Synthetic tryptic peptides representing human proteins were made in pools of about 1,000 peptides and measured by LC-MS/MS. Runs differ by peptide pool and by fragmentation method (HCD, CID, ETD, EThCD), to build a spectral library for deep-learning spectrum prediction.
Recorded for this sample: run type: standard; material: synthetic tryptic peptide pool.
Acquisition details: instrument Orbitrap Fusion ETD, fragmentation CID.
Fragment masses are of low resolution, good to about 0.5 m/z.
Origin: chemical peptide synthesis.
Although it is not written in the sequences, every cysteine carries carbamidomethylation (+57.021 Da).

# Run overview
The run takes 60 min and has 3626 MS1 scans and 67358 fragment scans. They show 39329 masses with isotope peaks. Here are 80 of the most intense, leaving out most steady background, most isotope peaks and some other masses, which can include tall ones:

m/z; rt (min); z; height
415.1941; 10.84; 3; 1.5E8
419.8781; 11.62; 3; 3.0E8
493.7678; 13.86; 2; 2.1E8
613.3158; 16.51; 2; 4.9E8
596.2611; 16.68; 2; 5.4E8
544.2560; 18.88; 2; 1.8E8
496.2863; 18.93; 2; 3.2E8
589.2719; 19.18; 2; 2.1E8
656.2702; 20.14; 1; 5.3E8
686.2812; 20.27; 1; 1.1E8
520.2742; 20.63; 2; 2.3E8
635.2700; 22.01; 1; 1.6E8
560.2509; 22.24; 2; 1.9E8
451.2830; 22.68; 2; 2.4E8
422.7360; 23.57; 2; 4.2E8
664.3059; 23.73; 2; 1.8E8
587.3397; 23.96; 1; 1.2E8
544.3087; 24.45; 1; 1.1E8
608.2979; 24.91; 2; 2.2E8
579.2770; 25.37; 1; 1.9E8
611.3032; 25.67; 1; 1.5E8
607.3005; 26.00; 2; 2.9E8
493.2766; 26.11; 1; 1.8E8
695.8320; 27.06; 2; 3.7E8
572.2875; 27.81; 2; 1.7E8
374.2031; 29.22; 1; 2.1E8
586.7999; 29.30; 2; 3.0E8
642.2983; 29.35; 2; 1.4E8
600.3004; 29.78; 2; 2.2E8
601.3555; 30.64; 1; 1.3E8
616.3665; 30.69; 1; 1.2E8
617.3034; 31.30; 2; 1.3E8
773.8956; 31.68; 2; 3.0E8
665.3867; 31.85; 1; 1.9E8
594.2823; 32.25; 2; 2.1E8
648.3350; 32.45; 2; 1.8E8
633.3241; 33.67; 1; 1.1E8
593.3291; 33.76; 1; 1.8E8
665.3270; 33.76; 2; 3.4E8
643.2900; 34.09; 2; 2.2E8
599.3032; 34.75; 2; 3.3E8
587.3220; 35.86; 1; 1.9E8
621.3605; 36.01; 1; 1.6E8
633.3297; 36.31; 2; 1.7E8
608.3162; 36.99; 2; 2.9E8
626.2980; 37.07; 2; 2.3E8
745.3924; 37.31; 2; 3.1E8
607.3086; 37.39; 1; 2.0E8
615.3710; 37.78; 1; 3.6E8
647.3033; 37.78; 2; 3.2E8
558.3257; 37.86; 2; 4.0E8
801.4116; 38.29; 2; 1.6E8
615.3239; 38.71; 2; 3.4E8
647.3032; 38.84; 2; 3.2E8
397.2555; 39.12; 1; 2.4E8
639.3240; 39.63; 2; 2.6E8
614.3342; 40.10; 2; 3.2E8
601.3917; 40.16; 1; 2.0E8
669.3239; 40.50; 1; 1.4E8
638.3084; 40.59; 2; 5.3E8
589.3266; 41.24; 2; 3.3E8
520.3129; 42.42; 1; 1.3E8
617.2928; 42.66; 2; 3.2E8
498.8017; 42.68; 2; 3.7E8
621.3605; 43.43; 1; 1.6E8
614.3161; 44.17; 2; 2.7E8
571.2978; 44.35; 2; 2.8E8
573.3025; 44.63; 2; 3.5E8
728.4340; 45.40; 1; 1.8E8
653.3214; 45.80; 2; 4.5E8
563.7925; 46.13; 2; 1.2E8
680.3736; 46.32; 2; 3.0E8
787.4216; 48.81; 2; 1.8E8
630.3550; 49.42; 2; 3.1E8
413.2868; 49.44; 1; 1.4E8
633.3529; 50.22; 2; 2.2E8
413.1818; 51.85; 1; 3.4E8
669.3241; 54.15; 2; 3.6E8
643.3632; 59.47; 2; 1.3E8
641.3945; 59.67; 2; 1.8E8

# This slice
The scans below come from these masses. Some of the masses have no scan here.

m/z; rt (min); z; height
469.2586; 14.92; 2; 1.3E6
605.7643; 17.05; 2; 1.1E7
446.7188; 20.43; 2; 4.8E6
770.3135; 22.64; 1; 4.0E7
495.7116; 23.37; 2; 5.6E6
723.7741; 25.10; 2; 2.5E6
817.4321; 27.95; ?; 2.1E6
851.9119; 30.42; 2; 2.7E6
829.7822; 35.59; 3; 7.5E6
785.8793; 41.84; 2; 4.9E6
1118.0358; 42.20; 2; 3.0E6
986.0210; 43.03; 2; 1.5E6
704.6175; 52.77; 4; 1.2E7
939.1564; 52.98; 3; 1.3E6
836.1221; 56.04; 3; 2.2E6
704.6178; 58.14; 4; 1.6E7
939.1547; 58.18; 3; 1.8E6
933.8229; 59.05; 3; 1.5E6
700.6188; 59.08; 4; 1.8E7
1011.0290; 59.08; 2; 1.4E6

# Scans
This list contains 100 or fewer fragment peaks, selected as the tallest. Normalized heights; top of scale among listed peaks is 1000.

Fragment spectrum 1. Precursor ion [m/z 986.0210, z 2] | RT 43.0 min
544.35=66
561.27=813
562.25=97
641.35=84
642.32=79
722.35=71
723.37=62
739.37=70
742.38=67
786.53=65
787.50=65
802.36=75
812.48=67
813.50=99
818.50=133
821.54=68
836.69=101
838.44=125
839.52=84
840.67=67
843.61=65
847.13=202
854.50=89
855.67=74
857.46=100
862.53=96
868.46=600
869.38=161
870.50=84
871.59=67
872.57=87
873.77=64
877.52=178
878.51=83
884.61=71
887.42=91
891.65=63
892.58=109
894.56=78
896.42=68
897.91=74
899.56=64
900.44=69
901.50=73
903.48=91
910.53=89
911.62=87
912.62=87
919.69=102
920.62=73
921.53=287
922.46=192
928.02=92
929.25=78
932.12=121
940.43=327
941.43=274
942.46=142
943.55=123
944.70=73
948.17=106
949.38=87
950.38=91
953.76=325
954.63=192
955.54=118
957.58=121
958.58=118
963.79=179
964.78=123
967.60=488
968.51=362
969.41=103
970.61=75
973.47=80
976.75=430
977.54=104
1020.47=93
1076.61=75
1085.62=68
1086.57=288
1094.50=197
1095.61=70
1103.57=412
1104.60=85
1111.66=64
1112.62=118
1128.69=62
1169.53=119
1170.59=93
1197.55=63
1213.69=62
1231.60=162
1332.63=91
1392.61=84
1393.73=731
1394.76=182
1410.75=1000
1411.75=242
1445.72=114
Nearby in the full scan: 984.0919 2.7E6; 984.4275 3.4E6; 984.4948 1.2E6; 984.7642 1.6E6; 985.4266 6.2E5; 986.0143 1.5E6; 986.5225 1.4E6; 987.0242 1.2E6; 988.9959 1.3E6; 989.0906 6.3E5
Peptide call: QGLQVLTHPEPPLPQGPY [99%]
Fragment ions: 561.27 y5; 562.25 y5 iso1; 722.35 b7-H2O; 868.46 y8; 869.38 y8 iso1; 877.52 b8; 878.51 b8 iso1; 957.58 b9-NH3; 976.75 prec-H2O++; 1076.61 y10-H2O; 1085.62 b10-H2O; 1086.57 b10-NH3; 1094.50 y10; 1095.61 y10 iso1; 1103.57 b10; 1104.60 b10 iso1; 1213.69 y11-H2O; 1231.60 y11; 1332.63 y12; 1393.73 b13-NH3; 1394.76 b13-NH3 iso1; 1410.75 b13; 1411.75 b13 iso1; 1445.72 y13

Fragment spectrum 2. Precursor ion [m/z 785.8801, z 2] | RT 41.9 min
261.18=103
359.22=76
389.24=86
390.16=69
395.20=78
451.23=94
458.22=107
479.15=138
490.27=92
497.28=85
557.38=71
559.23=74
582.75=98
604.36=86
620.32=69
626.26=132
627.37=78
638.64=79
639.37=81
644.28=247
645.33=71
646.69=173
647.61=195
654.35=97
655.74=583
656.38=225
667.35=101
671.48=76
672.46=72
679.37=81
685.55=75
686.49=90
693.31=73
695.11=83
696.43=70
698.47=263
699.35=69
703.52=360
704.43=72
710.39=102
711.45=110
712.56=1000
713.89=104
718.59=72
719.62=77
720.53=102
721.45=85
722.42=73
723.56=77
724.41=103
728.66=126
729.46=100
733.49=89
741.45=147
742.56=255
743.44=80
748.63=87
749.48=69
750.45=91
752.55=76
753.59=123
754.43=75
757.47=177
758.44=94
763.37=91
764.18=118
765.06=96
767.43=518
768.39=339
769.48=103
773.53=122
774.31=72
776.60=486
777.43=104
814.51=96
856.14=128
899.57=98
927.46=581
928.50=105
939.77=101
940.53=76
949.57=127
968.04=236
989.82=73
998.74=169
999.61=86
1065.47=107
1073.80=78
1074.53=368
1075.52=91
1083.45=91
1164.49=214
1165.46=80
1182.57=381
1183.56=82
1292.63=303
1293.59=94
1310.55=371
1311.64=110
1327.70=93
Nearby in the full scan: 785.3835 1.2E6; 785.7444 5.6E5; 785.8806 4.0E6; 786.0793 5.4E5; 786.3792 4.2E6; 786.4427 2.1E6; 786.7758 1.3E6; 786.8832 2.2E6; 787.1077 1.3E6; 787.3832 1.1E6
Peptide call: EFGYFPRDAVQIE [99%]
Fragment ions: 261.18 y2; 389.24 y3; 479.15 b4-H2O; 497.28 b4; 559.23 y5; 626.26 b5-H2O; 644.28 b5; 645.33 b5 iso1; 655.74 b11++; 712.56 b12++ or y12-H2O++; 741.45 b6; 776.60 prec-H2O++; 927.46 y8; 928.50 y8 iso1; 1065.47 b9-H2O; 1074.53 y9; 1075.52 y9 iso1; 1083.45 b9; 1164.49 b10-H2O; 1165.46 b10-H2O iso1; 1182.57 b10; 1183.56 b10 iso1; 1292.63 b11-H2O; 1310.55 b11; 1311.64 b11 iso1

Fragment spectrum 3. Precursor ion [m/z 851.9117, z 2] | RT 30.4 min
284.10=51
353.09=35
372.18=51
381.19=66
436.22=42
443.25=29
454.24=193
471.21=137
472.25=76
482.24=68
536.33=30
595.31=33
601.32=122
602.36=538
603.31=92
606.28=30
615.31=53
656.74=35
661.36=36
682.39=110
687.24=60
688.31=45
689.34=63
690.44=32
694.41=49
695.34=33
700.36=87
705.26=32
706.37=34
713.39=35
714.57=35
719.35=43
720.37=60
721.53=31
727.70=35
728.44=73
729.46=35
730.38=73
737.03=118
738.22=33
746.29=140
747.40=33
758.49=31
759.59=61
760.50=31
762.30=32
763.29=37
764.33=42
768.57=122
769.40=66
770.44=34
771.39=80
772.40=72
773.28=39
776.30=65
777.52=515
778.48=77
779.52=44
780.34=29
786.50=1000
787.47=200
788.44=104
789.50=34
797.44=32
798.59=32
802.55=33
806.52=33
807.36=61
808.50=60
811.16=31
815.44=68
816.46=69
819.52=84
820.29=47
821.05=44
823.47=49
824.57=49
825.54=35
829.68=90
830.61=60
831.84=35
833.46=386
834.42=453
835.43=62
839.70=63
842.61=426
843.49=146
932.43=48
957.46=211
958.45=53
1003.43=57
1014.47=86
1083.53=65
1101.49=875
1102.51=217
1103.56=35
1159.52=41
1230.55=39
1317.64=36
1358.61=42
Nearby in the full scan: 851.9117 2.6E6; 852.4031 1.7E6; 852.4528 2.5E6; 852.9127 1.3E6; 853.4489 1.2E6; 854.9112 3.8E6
Peptide call: GSQLSARAADGSPCNVL [99%]
Fragment ions: 602.36 y5; 603.31 y5 iso1; 682.39 b7-H2O; 689.34 y6; 690.44 y6 iso1; 700.36 b7; 737.03 b15++; 746.29 y7; 747.40 y7 iso1; 771.39 b8; 777.52 b16-H2O++; 786.50 b16++; 932.43 y9; 957.46 b10; 958.45 b10 iso1; 1003.43 y10; 1014.47 b11; 1083.53 b12-H2O; 1101.49 b12; 1102.51 b12 iso1; 1159.52 y11; 1230.55 y12; 1317.64 y13; 1358.61 b14

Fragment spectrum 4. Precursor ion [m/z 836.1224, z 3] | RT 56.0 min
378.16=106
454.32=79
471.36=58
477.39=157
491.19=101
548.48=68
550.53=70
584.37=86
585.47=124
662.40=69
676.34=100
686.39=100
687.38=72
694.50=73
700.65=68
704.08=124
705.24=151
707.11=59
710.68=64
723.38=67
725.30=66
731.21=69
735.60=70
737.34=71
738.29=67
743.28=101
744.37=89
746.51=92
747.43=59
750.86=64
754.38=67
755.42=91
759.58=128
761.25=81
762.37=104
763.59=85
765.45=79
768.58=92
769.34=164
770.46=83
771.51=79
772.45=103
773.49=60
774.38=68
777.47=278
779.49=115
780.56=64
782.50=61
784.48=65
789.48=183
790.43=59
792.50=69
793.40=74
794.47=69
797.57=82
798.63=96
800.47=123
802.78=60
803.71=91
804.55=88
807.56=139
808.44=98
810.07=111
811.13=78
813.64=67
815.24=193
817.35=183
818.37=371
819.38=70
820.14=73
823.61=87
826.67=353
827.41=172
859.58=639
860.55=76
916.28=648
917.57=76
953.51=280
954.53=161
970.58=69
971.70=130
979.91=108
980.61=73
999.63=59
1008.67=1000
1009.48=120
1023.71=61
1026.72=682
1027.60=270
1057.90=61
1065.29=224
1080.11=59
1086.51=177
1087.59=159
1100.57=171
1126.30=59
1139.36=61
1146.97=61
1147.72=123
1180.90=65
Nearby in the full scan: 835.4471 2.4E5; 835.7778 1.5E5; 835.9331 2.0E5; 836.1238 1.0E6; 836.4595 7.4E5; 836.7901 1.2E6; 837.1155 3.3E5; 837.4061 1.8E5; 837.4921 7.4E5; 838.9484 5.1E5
Peptide call: DDFLGQLPNGHVLFPLNLQLGAK [99%]
Fragment ions: 378.16 b3; 477.39 y9++; 491.19 b4; 676.34 b6; 704.08 b13++; 743.28 y7; 759.58 y21+++; 777.47 b14++; 789.48 b7; 790.43 b7 iso1; 859.58 y16++; 916.28 y17++; 953.51 y9; 954.53 y9 iso1; 979.91 y18++; 1008.67 y19++; 1065.29 y20++; 1100.57 y10

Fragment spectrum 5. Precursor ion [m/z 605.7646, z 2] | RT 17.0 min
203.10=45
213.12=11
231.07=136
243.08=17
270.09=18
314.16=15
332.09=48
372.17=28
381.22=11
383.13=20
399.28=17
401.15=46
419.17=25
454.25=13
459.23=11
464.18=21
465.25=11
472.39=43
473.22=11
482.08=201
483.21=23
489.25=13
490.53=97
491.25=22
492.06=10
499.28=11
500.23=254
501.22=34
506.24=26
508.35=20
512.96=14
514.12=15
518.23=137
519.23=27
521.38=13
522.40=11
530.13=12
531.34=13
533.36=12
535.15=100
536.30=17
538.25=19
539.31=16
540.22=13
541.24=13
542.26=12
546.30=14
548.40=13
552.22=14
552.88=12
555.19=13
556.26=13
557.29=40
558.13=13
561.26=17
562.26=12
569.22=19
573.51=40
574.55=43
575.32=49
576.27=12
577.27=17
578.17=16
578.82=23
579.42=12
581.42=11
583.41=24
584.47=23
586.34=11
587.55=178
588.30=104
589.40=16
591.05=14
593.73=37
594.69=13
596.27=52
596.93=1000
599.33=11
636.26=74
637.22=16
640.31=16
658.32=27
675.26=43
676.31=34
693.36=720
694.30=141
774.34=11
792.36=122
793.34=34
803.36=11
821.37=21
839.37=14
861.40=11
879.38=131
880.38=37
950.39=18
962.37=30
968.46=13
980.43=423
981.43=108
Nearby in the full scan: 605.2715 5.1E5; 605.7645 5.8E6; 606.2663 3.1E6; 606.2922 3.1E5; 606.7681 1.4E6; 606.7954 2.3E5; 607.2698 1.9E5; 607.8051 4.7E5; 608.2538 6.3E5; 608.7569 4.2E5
Peptide call: TETSVGTYESH [99%]
Fragment ions: 203.10 a2; 231.07 b2; 332.09 b3; 372.17 y3; 401.15 b4-H2O; 419.17 b4; 490.53 y9++; 500.23 b5-H2O; 501.22 b5-H2O iso1; 518.23 b5; 519.23 b5 iso1; 535.15 y4; 536.30 y4 iso1; 557.29 b6-H2O; 558.13 b6-H2O iso1; 575.32 b6; 576.27 b6 iso1; 596.93 prec-H2O++; 636.26 y5; 637.22 y5 iso1; 658.32 b7-H2O; 675.26 y6-H2O; 693.36 y6; 694.30 y6 iso1; 792.36 y7; 793.34 y7 iso1; 821.37 b8-H2O; 879.38 y8; 880.38 y8 iso1; 962.37 y9-H2O; 980.43 y9; 981.43 y9 iso1

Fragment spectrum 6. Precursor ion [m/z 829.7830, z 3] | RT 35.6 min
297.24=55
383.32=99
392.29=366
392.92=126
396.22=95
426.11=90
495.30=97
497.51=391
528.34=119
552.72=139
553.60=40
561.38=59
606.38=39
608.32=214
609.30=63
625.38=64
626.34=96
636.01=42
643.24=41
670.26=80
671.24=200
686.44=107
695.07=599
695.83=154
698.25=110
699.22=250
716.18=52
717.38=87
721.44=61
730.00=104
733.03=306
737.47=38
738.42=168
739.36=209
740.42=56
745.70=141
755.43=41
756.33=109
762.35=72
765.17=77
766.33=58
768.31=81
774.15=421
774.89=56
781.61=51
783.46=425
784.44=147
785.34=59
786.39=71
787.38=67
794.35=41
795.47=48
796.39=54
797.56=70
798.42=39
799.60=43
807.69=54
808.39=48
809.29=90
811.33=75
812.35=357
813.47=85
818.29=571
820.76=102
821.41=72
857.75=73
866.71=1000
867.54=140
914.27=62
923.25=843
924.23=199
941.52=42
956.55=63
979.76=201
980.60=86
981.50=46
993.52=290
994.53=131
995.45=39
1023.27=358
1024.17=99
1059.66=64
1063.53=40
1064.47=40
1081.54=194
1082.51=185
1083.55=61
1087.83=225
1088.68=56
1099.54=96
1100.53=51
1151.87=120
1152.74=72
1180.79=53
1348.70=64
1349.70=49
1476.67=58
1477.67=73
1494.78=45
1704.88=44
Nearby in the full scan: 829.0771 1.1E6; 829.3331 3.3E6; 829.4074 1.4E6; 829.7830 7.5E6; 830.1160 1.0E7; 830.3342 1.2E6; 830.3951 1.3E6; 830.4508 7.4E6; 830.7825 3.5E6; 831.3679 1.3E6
Peptide call: QGQESILGQGTPGLQPLPGTPRQK [99%]
Fragment ions: 392.29 y7++; 426.11 b4-NH3; 497.51 y14+++ or y9++; 528.34 y4; 561.38 y10++; 625.38 b6-H2O; 626.34 b6-NH3; 643.24 b6; 686.44 y6; 695.07 y13++; 738.42 b7-H2O; 739.36 b7-NH3 or b15-H2O++; 745.70 y14++; 756.33 b7; 768.31 y22+++; 774.15 y15++; 783.46 y7; 784.44 y7 iso1; 795.47 b8-H2O; 866.71 y17++; 923.25 y18++; 941.52 b9; 979.76 y19++; 993.52 y9; 994.53 y9 iso1; 1023.27 y20++; 1081.54 b11-H2O; 1087.83 y21++; 1099.54 b11; 1100.53 b11 iso1; 1151.87 y22++; 1348.70 b14-H2O; 1494.78 b15; 1704.88 b17

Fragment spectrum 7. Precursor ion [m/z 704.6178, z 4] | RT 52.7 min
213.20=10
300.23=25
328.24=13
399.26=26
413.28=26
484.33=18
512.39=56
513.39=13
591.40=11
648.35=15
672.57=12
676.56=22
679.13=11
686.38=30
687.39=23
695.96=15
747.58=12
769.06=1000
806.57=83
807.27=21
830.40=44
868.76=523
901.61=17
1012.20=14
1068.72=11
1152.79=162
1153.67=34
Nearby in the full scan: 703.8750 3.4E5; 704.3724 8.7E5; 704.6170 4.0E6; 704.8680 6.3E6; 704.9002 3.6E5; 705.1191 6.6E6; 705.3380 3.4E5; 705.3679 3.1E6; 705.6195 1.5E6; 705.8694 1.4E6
Peptide call: LVDAIPALADELVM[+15.9949]EHGNLMEHLLR [65%]; else LVDAIPALADELVMEHGNLM[+15.9949]EHLLR [25%]
The doubt is over which residue is modified.
Fragment ions, taking the likeliest candidate: 213.20 b2; 300.23 a3; 328.24 b3; 399.26 b4; 512.39 b5; 513.39 b5 iso1; 769.06 y20+++; 806.57 y21+++; 830.40 y22+++; 868.76 y23+++; 1152.79 y20++

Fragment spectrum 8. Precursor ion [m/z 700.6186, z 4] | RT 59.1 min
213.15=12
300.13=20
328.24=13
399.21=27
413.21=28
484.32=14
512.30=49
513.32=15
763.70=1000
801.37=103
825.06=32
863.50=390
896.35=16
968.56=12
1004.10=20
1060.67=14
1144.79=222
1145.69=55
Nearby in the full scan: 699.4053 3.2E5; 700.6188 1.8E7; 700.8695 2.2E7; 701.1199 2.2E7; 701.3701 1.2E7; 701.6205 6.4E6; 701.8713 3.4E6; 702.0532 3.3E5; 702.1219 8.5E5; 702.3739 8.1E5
Peptide call: LVDAIPALADELVMEHGNLMEHLLR [90%]
Fragment ions: 213.15 b2; 300.13 a3; 328.24 b3; 399.21 b4; 512.30 b5; 513.32 b5 iso1; 763.70 y20+++; 801.37 y21+++; 825.06 y22+++; 863.50 y23+++; 1004.10 y17++; 1144.79 y20++

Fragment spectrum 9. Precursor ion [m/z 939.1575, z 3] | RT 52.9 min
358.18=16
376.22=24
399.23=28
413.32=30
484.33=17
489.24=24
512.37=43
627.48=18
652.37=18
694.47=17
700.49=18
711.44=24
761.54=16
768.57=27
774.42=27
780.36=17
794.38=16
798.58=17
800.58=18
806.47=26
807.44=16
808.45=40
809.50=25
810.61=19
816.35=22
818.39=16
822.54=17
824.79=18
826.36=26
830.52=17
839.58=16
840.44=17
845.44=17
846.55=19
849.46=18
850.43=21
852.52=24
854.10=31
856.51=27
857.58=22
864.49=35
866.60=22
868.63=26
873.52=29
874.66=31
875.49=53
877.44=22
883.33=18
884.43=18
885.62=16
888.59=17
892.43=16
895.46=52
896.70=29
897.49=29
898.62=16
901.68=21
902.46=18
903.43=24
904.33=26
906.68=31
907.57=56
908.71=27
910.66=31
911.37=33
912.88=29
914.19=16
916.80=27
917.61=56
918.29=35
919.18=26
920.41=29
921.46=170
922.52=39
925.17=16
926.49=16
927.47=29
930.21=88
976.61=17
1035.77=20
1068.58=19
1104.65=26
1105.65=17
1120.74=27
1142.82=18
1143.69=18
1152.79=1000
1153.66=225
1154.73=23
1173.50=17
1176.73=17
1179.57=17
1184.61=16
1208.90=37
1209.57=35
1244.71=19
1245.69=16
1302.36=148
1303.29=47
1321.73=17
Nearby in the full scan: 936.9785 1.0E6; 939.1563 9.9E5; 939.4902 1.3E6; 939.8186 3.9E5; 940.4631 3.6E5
Relative to scan 8, this peptide measures about 16.01 Da heavier. The peaks in common include scan 8's b4 and b5. Shifted by that mass, divided by the ion's charge: that scan's y20++ to 1152.79.
Peptide call: LVDAIPALADELVM[+15.9949]EHGNLMEHLLR [75%]; else LVDAIPALADELVMEHGNLM[+15.9949]EHLLR [10%]
The doubt is over which residue is modified.
Fragment ions, taking the likeliest candidate: 399.23 b4; 512.37 b5; 864.49 b9; 911.37 y7; 1152.79 y20++; 1302.36 y23++

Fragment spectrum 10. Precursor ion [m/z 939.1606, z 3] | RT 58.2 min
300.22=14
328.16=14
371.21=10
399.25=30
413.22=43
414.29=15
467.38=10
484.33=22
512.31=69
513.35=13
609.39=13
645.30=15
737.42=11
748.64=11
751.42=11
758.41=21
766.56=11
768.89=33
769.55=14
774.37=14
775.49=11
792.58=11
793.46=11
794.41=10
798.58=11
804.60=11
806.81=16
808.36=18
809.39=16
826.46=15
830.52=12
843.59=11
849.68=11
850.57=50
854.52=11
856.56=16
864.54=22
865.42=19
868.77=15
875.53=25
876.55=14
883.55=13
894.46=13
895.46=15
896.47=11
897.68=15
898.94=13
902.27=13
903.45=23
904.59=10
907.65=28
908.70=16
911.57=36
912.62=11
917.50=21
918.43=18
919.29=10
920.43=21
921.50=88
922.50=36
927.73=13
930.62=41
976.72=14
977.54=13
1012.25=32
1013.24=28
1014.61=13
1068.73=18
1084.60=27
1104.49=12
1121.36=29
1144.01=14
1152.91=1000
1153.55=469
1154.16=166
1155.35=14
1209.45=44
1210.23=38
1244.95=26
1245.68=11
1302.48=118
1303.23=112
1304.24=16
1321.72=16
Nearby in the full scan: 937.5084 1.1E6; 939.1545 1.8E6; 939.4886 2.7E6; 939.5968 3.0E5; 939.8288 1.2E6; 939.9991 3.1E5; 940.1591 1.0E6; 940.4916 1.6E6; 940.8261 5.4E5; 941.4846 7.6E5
Relative to scan 8, the neutral mass is about 16.01 Da heavier. Recurring here: that scan's b4 and b5. Moved by the same mass, divided by the ion's charge: scan 8's y17++ to 1012.25, y20++ to 1152.91, y20+++ to 768.89.
Peptide call: LVDAIPALADELVM[+15.9949]EHGNLMEHLLR [85%]
Fragment ions: 399.25 b4; 484.33 a5; 512.31 b5; 513.35 b5 iso1; 768.89 y20+++; 864.54 b9; 911.57 y7; 912.62 y7 iso1; 1012.25 y17++; 1152.91 y20++; 1209.45 y21++; 1244.95 y22++; 1302.48 y23++

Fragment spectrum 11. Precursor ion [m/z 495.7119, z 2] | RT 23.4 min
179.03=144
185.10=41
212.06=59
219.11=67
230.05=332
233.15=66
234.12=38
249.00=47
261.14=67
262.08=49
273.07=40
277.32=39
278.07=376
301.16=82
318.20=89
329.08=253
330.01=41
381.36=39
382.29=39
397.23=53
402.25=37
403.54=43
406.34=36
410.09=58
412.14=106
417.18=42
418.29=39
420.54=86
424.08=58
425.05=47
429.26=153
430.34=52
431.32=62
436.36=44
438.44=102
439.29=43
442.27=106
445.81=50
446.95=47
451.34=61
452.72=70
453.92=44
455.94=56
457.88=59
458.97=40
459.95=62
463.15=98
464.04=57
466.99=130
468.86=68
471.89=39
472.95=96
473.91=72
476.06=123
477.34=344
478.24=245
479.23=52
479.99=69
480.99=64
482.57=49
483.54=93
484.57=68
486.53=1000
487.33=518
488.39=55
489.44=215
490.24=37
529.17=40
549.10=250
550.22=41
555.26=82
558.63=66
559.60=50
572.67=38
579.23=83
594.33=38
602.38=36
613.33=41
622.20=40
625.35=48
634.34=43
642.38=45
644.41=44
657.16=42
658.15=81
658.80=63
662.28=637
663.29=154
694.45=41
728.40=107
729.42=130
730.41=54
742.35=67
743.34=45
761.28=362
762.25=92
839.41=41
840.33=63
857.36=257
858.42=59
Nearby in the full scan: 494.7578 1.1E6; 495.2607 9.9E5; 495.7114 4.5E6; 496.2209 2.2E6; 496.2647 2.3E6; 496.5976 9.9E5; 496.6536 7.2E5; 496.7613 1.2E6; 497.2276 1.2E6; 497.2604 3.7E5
Peptide call: DNVIHYDD [99%]
Fragment ions: 212.06 b2-H2O; 230.05 b2; 249.00 y2; 301.16 a3; 329.08 b3; 412.14 y3; 429.26 b7++ or y7-H2O++; 438.44 y7++; 442.27 b4; 486.53 prec-H2O++; 549.10 y4; 550.22 y4 iso1; 579.23 b5; 662.28 y5; 663.29 y5 iso1; 742.35 b6; 761.28 y6; 762.25 y6 iso1; 839.41 b7-H2O; 840.33 b7-NH3; 857.36 b7

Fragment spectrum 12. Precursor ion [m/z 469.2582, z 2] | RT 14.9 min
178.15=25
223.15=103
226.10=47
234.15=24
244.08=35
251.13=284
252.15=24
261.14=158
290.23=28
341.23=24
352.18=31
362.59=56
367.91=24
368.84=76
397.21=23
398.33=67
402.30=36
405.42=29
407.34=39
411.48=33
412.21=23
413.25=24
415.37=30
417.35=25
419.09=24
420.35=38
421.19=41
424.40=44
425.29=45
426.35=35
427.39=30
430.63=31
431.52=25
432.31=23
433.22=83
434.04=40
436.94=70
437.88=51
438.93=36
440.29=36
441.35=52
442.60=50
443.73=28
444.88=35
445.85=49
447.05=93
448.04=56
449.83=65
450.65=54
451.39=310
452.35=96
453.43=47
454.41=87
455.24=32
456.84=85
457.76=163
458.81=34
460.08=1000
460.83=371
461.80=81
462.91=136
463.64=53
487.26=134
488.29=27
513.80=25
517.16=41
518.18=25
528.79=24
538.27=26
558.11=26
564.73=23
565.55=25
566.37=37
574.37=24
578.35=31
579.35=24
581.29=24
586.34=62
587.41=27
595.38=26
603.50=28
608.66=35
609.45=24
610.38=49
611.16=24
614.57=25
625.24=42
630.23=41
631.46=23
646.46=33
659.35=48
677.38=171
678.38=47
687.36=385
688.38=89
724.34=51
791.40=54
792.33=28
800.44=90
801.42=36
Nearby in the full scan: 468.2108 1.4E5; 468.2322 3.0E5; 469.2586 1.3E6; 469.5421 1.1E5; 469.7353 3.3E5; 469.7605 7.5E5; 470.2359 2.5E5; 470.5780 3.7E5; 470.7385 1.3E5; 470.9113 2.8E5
Peptide call: HLTVPENK [99%]
Fragment ions: 223.15 a2; 251.13 b2; 261.14 y2; 352.18 b3; 433.22 b4-H2O; 451.39 b4; 452.35 b4 iso1; 460.08 prec-H2O++; 487.26 y4; 488.29 y4 iso1; 586.34 y5; 587.41 y5 iso1; 659.35 b6-H2O; 677.38 b6; 678.38 b6 iso1; 687.36 y6; 688.38 y6 iso1; 791.40 b7; 792.33 b7 iso1; 800.44 y7; 801.42 y7 iso1

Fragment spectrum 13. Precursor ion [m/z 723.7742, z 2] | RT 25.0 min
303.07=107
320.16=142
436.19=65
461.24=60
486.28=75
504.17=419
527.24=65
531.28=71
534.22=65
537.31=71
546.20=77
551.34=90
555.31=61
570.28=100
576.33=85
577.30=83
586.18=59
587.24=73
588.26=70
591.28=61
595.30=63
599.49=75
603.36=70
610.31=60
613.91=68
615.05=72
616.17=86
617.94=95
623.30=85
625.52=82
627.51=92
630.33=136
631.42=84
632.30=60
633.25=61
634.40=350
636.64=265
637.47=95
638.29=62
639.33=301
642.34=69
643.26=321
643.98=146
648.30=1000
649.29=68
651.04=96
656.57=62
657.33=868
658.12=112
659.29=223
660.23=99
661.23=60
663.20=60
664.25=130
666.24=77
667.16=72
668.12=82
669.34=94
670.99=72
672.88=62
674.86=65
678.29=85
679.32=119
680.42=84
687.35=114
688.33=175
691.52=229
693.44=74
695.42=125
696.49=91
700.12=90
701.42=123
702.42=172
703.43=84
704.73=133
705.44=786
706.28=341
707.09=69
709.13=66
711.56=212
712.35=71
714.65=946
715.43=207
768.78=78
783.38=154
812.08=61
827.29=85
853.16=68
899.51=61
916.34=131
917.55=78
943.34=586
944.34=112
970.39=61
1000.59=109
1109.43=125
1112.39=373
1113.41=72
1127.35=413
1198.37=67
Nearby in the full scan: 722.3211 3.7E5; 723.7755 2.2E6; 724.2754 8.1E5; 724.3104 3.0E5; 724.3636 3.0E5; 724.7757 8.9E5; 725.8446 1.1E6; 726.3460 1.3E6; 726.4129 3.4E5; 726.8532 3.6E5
Peptide call: SSCPVHDCPSWD [99%]
Fragment ions: 320.16 y2; 486.28 y4-H2O; 504.17 y4; 531.28 b5; 657.33 b11++; 664.25 y5; 714.65 prec-H2O++; 783.38 b7; 916.34 y7; 943.34 b8; 944.34 b8 iso1; 1109.43 b10-H2O; 1112.39 y9; 1113.41 y9 iso1; 1127.35 b10

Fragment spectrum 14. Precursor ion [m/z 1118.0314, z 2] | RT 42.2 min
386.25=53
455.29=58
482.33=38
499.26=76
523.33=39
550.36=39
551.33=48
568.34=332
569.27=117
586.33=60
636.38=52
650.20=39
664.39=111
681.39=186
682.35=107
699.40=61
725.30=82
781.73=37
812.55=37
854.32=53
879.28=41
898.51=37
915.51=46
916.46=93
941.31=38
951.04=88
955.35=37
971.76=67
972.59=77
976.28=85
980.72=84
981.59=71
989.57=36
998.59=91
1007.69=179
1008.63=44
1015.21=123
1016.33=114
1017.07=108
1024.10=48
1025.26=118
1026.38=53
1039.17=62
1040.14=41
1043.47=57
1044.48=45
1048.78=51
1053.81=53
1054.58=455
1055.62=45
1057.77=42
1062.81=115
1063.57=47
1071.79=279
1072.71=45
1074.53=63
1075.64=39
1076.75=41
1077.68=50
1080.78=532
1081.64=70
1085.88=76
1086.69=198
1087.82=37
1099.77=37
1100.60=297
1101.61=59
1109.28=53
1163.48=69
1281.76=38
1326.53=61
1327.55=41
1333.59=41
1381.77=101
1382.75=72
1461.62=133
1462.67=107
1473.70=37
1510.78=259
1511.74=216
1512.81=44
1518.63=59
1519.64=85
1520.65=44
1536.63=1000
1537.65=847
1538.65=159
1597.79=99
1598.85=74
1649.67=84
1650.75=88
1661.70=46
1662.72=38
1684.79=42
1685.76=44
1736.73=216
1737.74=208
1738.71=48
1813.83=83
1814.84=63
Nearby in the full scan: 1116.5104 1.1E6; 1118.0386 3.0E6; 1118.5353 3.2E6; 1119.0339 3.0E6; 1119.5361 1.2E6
Peptide call: SANLISIPIYHATESSEM[+15.9949]AQG [99%]
Fragment ions: 386.25 b4; 482.33 b5-NH3; 499.26 b5; 551.33 y5; 568.34 b6-H2O; 586.33 b6; 681.39 b7-H2O; 699.40 b7; 725.30 y7; 854.32 y8; 916.46 y17-H2O++; 955.35 y9; 1039.17 y19++; 1054.58 b10-H2O; 1074.53 y20++; 1080.78 b20++; 1163.48 y11; 1326.53 y12; 1327.55 y12 iso1; 1381.77 b13; 1382.75 b13 iso1; 1510.78 b14; 1511.74 b14 iso1; 1518.63 y14-H2O; 1519.64 y14-NH3; 1520.65 y14-NH3 iso1; 1536.63 y14; 1537.65 y14 iso1; 1597.79 b15; 1598.85 b15 iso1; 1649.67 y15; 1650.75 y15 iso1; 1684.79 b16; 1685.76 b16 iso1; 1736.73 y16; 1737.74 y16 iso1; 1813.83 b17; 1814.84 b17 iso1

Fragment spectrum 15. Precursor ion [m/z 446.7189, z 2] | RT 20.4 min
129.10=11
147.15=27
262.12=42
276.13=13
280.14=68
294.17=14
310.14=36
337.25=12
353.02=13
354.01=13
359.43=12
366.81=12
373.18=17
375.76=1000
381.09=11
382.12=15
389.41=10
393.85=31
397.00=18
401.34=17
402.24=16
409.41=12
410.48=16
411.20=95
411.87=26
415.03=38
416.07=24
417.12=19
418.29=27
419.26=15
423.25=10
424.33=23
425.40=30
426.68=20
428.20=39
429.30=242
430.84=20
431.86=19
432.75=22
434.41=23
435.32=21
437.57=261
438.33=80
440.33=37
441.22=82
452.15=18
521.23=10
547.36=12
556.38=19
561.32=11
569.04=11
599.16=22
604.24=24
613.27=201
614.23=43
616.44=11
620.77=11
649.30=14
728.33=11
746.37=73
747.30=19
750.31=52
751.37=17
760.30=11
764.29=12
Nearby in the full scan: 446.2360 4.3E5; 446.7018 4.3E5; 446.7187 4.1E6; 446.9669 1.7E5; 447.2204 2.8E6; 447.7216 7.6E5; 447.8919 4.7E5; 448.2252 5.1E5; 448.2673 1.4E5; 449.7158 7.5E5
Peptide call: AAHGDFFK [99%]
Fragment ions: 147.15 y1; 262.12 b3-H2O; 280.14 b3; 375.76 y6++; 411.20 y7++; 437.57 prec-H2O++; 441.22 y3; 599.16 b6; 613.27 y5; 614.23 y5 iso1; 746.37 b7; 747.30 b7 iso1; 750.31 y6; 751.37 y6 iso1

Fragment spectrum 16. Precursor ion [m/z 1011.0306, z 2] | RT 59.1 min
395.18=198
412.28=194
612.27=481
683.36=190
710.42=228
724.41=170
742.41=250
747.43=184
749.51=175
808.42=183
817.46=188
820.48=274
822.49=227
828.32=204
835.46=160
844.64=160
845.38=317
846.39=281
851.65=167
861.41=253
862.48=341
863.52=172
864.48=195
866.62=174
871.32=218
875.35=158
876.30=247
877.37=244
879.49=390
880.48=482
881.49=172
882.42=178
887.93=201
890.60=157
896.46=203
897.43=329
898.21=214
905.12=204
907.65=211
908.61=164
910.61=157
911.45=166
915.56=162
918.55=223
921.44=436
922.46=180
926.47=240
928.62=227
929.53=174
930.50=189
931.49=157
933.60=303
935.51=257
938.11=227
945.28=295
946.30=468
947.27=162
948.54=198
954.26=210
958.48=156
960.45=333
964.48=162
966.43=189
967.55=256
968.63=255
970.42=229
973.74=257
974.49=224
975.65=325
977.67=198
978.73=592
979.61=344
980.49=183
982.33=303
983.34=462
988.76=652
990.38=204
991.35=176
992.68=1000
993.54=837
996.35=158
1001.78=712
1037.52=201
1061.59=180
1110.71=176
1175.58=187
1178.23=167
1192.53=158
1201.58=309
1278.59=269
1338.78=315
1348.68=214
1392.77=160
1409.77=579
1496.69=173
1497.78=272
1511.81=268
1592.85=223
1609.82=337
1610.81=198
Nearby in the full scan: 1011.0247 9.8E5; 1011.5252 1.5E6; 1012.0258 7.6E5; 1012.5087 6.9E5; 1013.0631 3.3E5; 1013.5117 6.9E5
Peptide call: SPLIVYFLQNYASLQQH [99%]
Fragment ions: 395.18 y3-NH3; 412.28 y3; 612.27 y5; 683.36 y6; 820.48 b7; 846.39 y7; 862.48 y14++; 915.56 b8-H2O; 933.60 b8; 960.45 y8; 967.55 y16++; 1001.78 prec-H2O++; 1061.59 b9; 1175.58 b10; 1201.58 y10; 1338.78 b11; 1348.68 y11; 1409.77 b12; 1496.69 b13; 1511.81 y12; 1592.85 b14-NH3; 1609.82 b14; 1610.81 y13

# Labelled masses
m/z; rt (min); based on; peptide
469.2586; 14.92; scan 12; HLTVPENK
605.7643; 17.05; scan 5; TETSVGTYESH
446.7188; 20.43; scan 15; AAHGDFFK
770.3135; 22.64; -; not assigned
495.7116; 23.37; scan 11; DNVIHYDD
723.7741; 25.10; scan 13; SSCPVHDCPSWD
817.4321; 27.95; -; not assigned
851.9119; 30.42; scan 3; GSQLSARAADGSPCNVL
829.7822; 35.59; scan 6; QGQESILGQGTPGLQPLPGTPRQK
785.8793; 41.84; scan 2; EFGYFPRDAVQIE
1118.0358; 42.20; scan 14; SANLISIPIYHATESSEM[+15.9949]AQG
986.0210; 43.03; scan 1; QGLQVLTHPEPPLPQGPY
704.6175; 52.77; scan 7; LVDAIPALADELVM[+15.9949]EHGNLMEHLLR (site uncertain)
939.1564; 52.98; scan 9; LVDAIPALADELVM[+15.9949]EHGNLMEHLLR (site uncertain)
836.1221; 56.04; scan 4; DDFLGQLPNGHVLFPLNLQLGAK
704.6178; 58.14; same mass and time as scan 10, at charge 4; LVDAIPALADELVM[+15.9949]EHGNLMEHLLR
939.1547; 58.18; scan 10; LVDAIPALADELVM[+15.9949]EHGNLMEHLLR
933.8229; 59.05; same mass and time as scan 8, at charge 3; LVDAIPALADELVMEHGNLMEHLLR
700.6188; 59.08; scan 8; LVDAIPALADELVMEHGNLMEHLLR
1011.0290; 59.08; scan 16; SPLIVYFLQNYASLQQH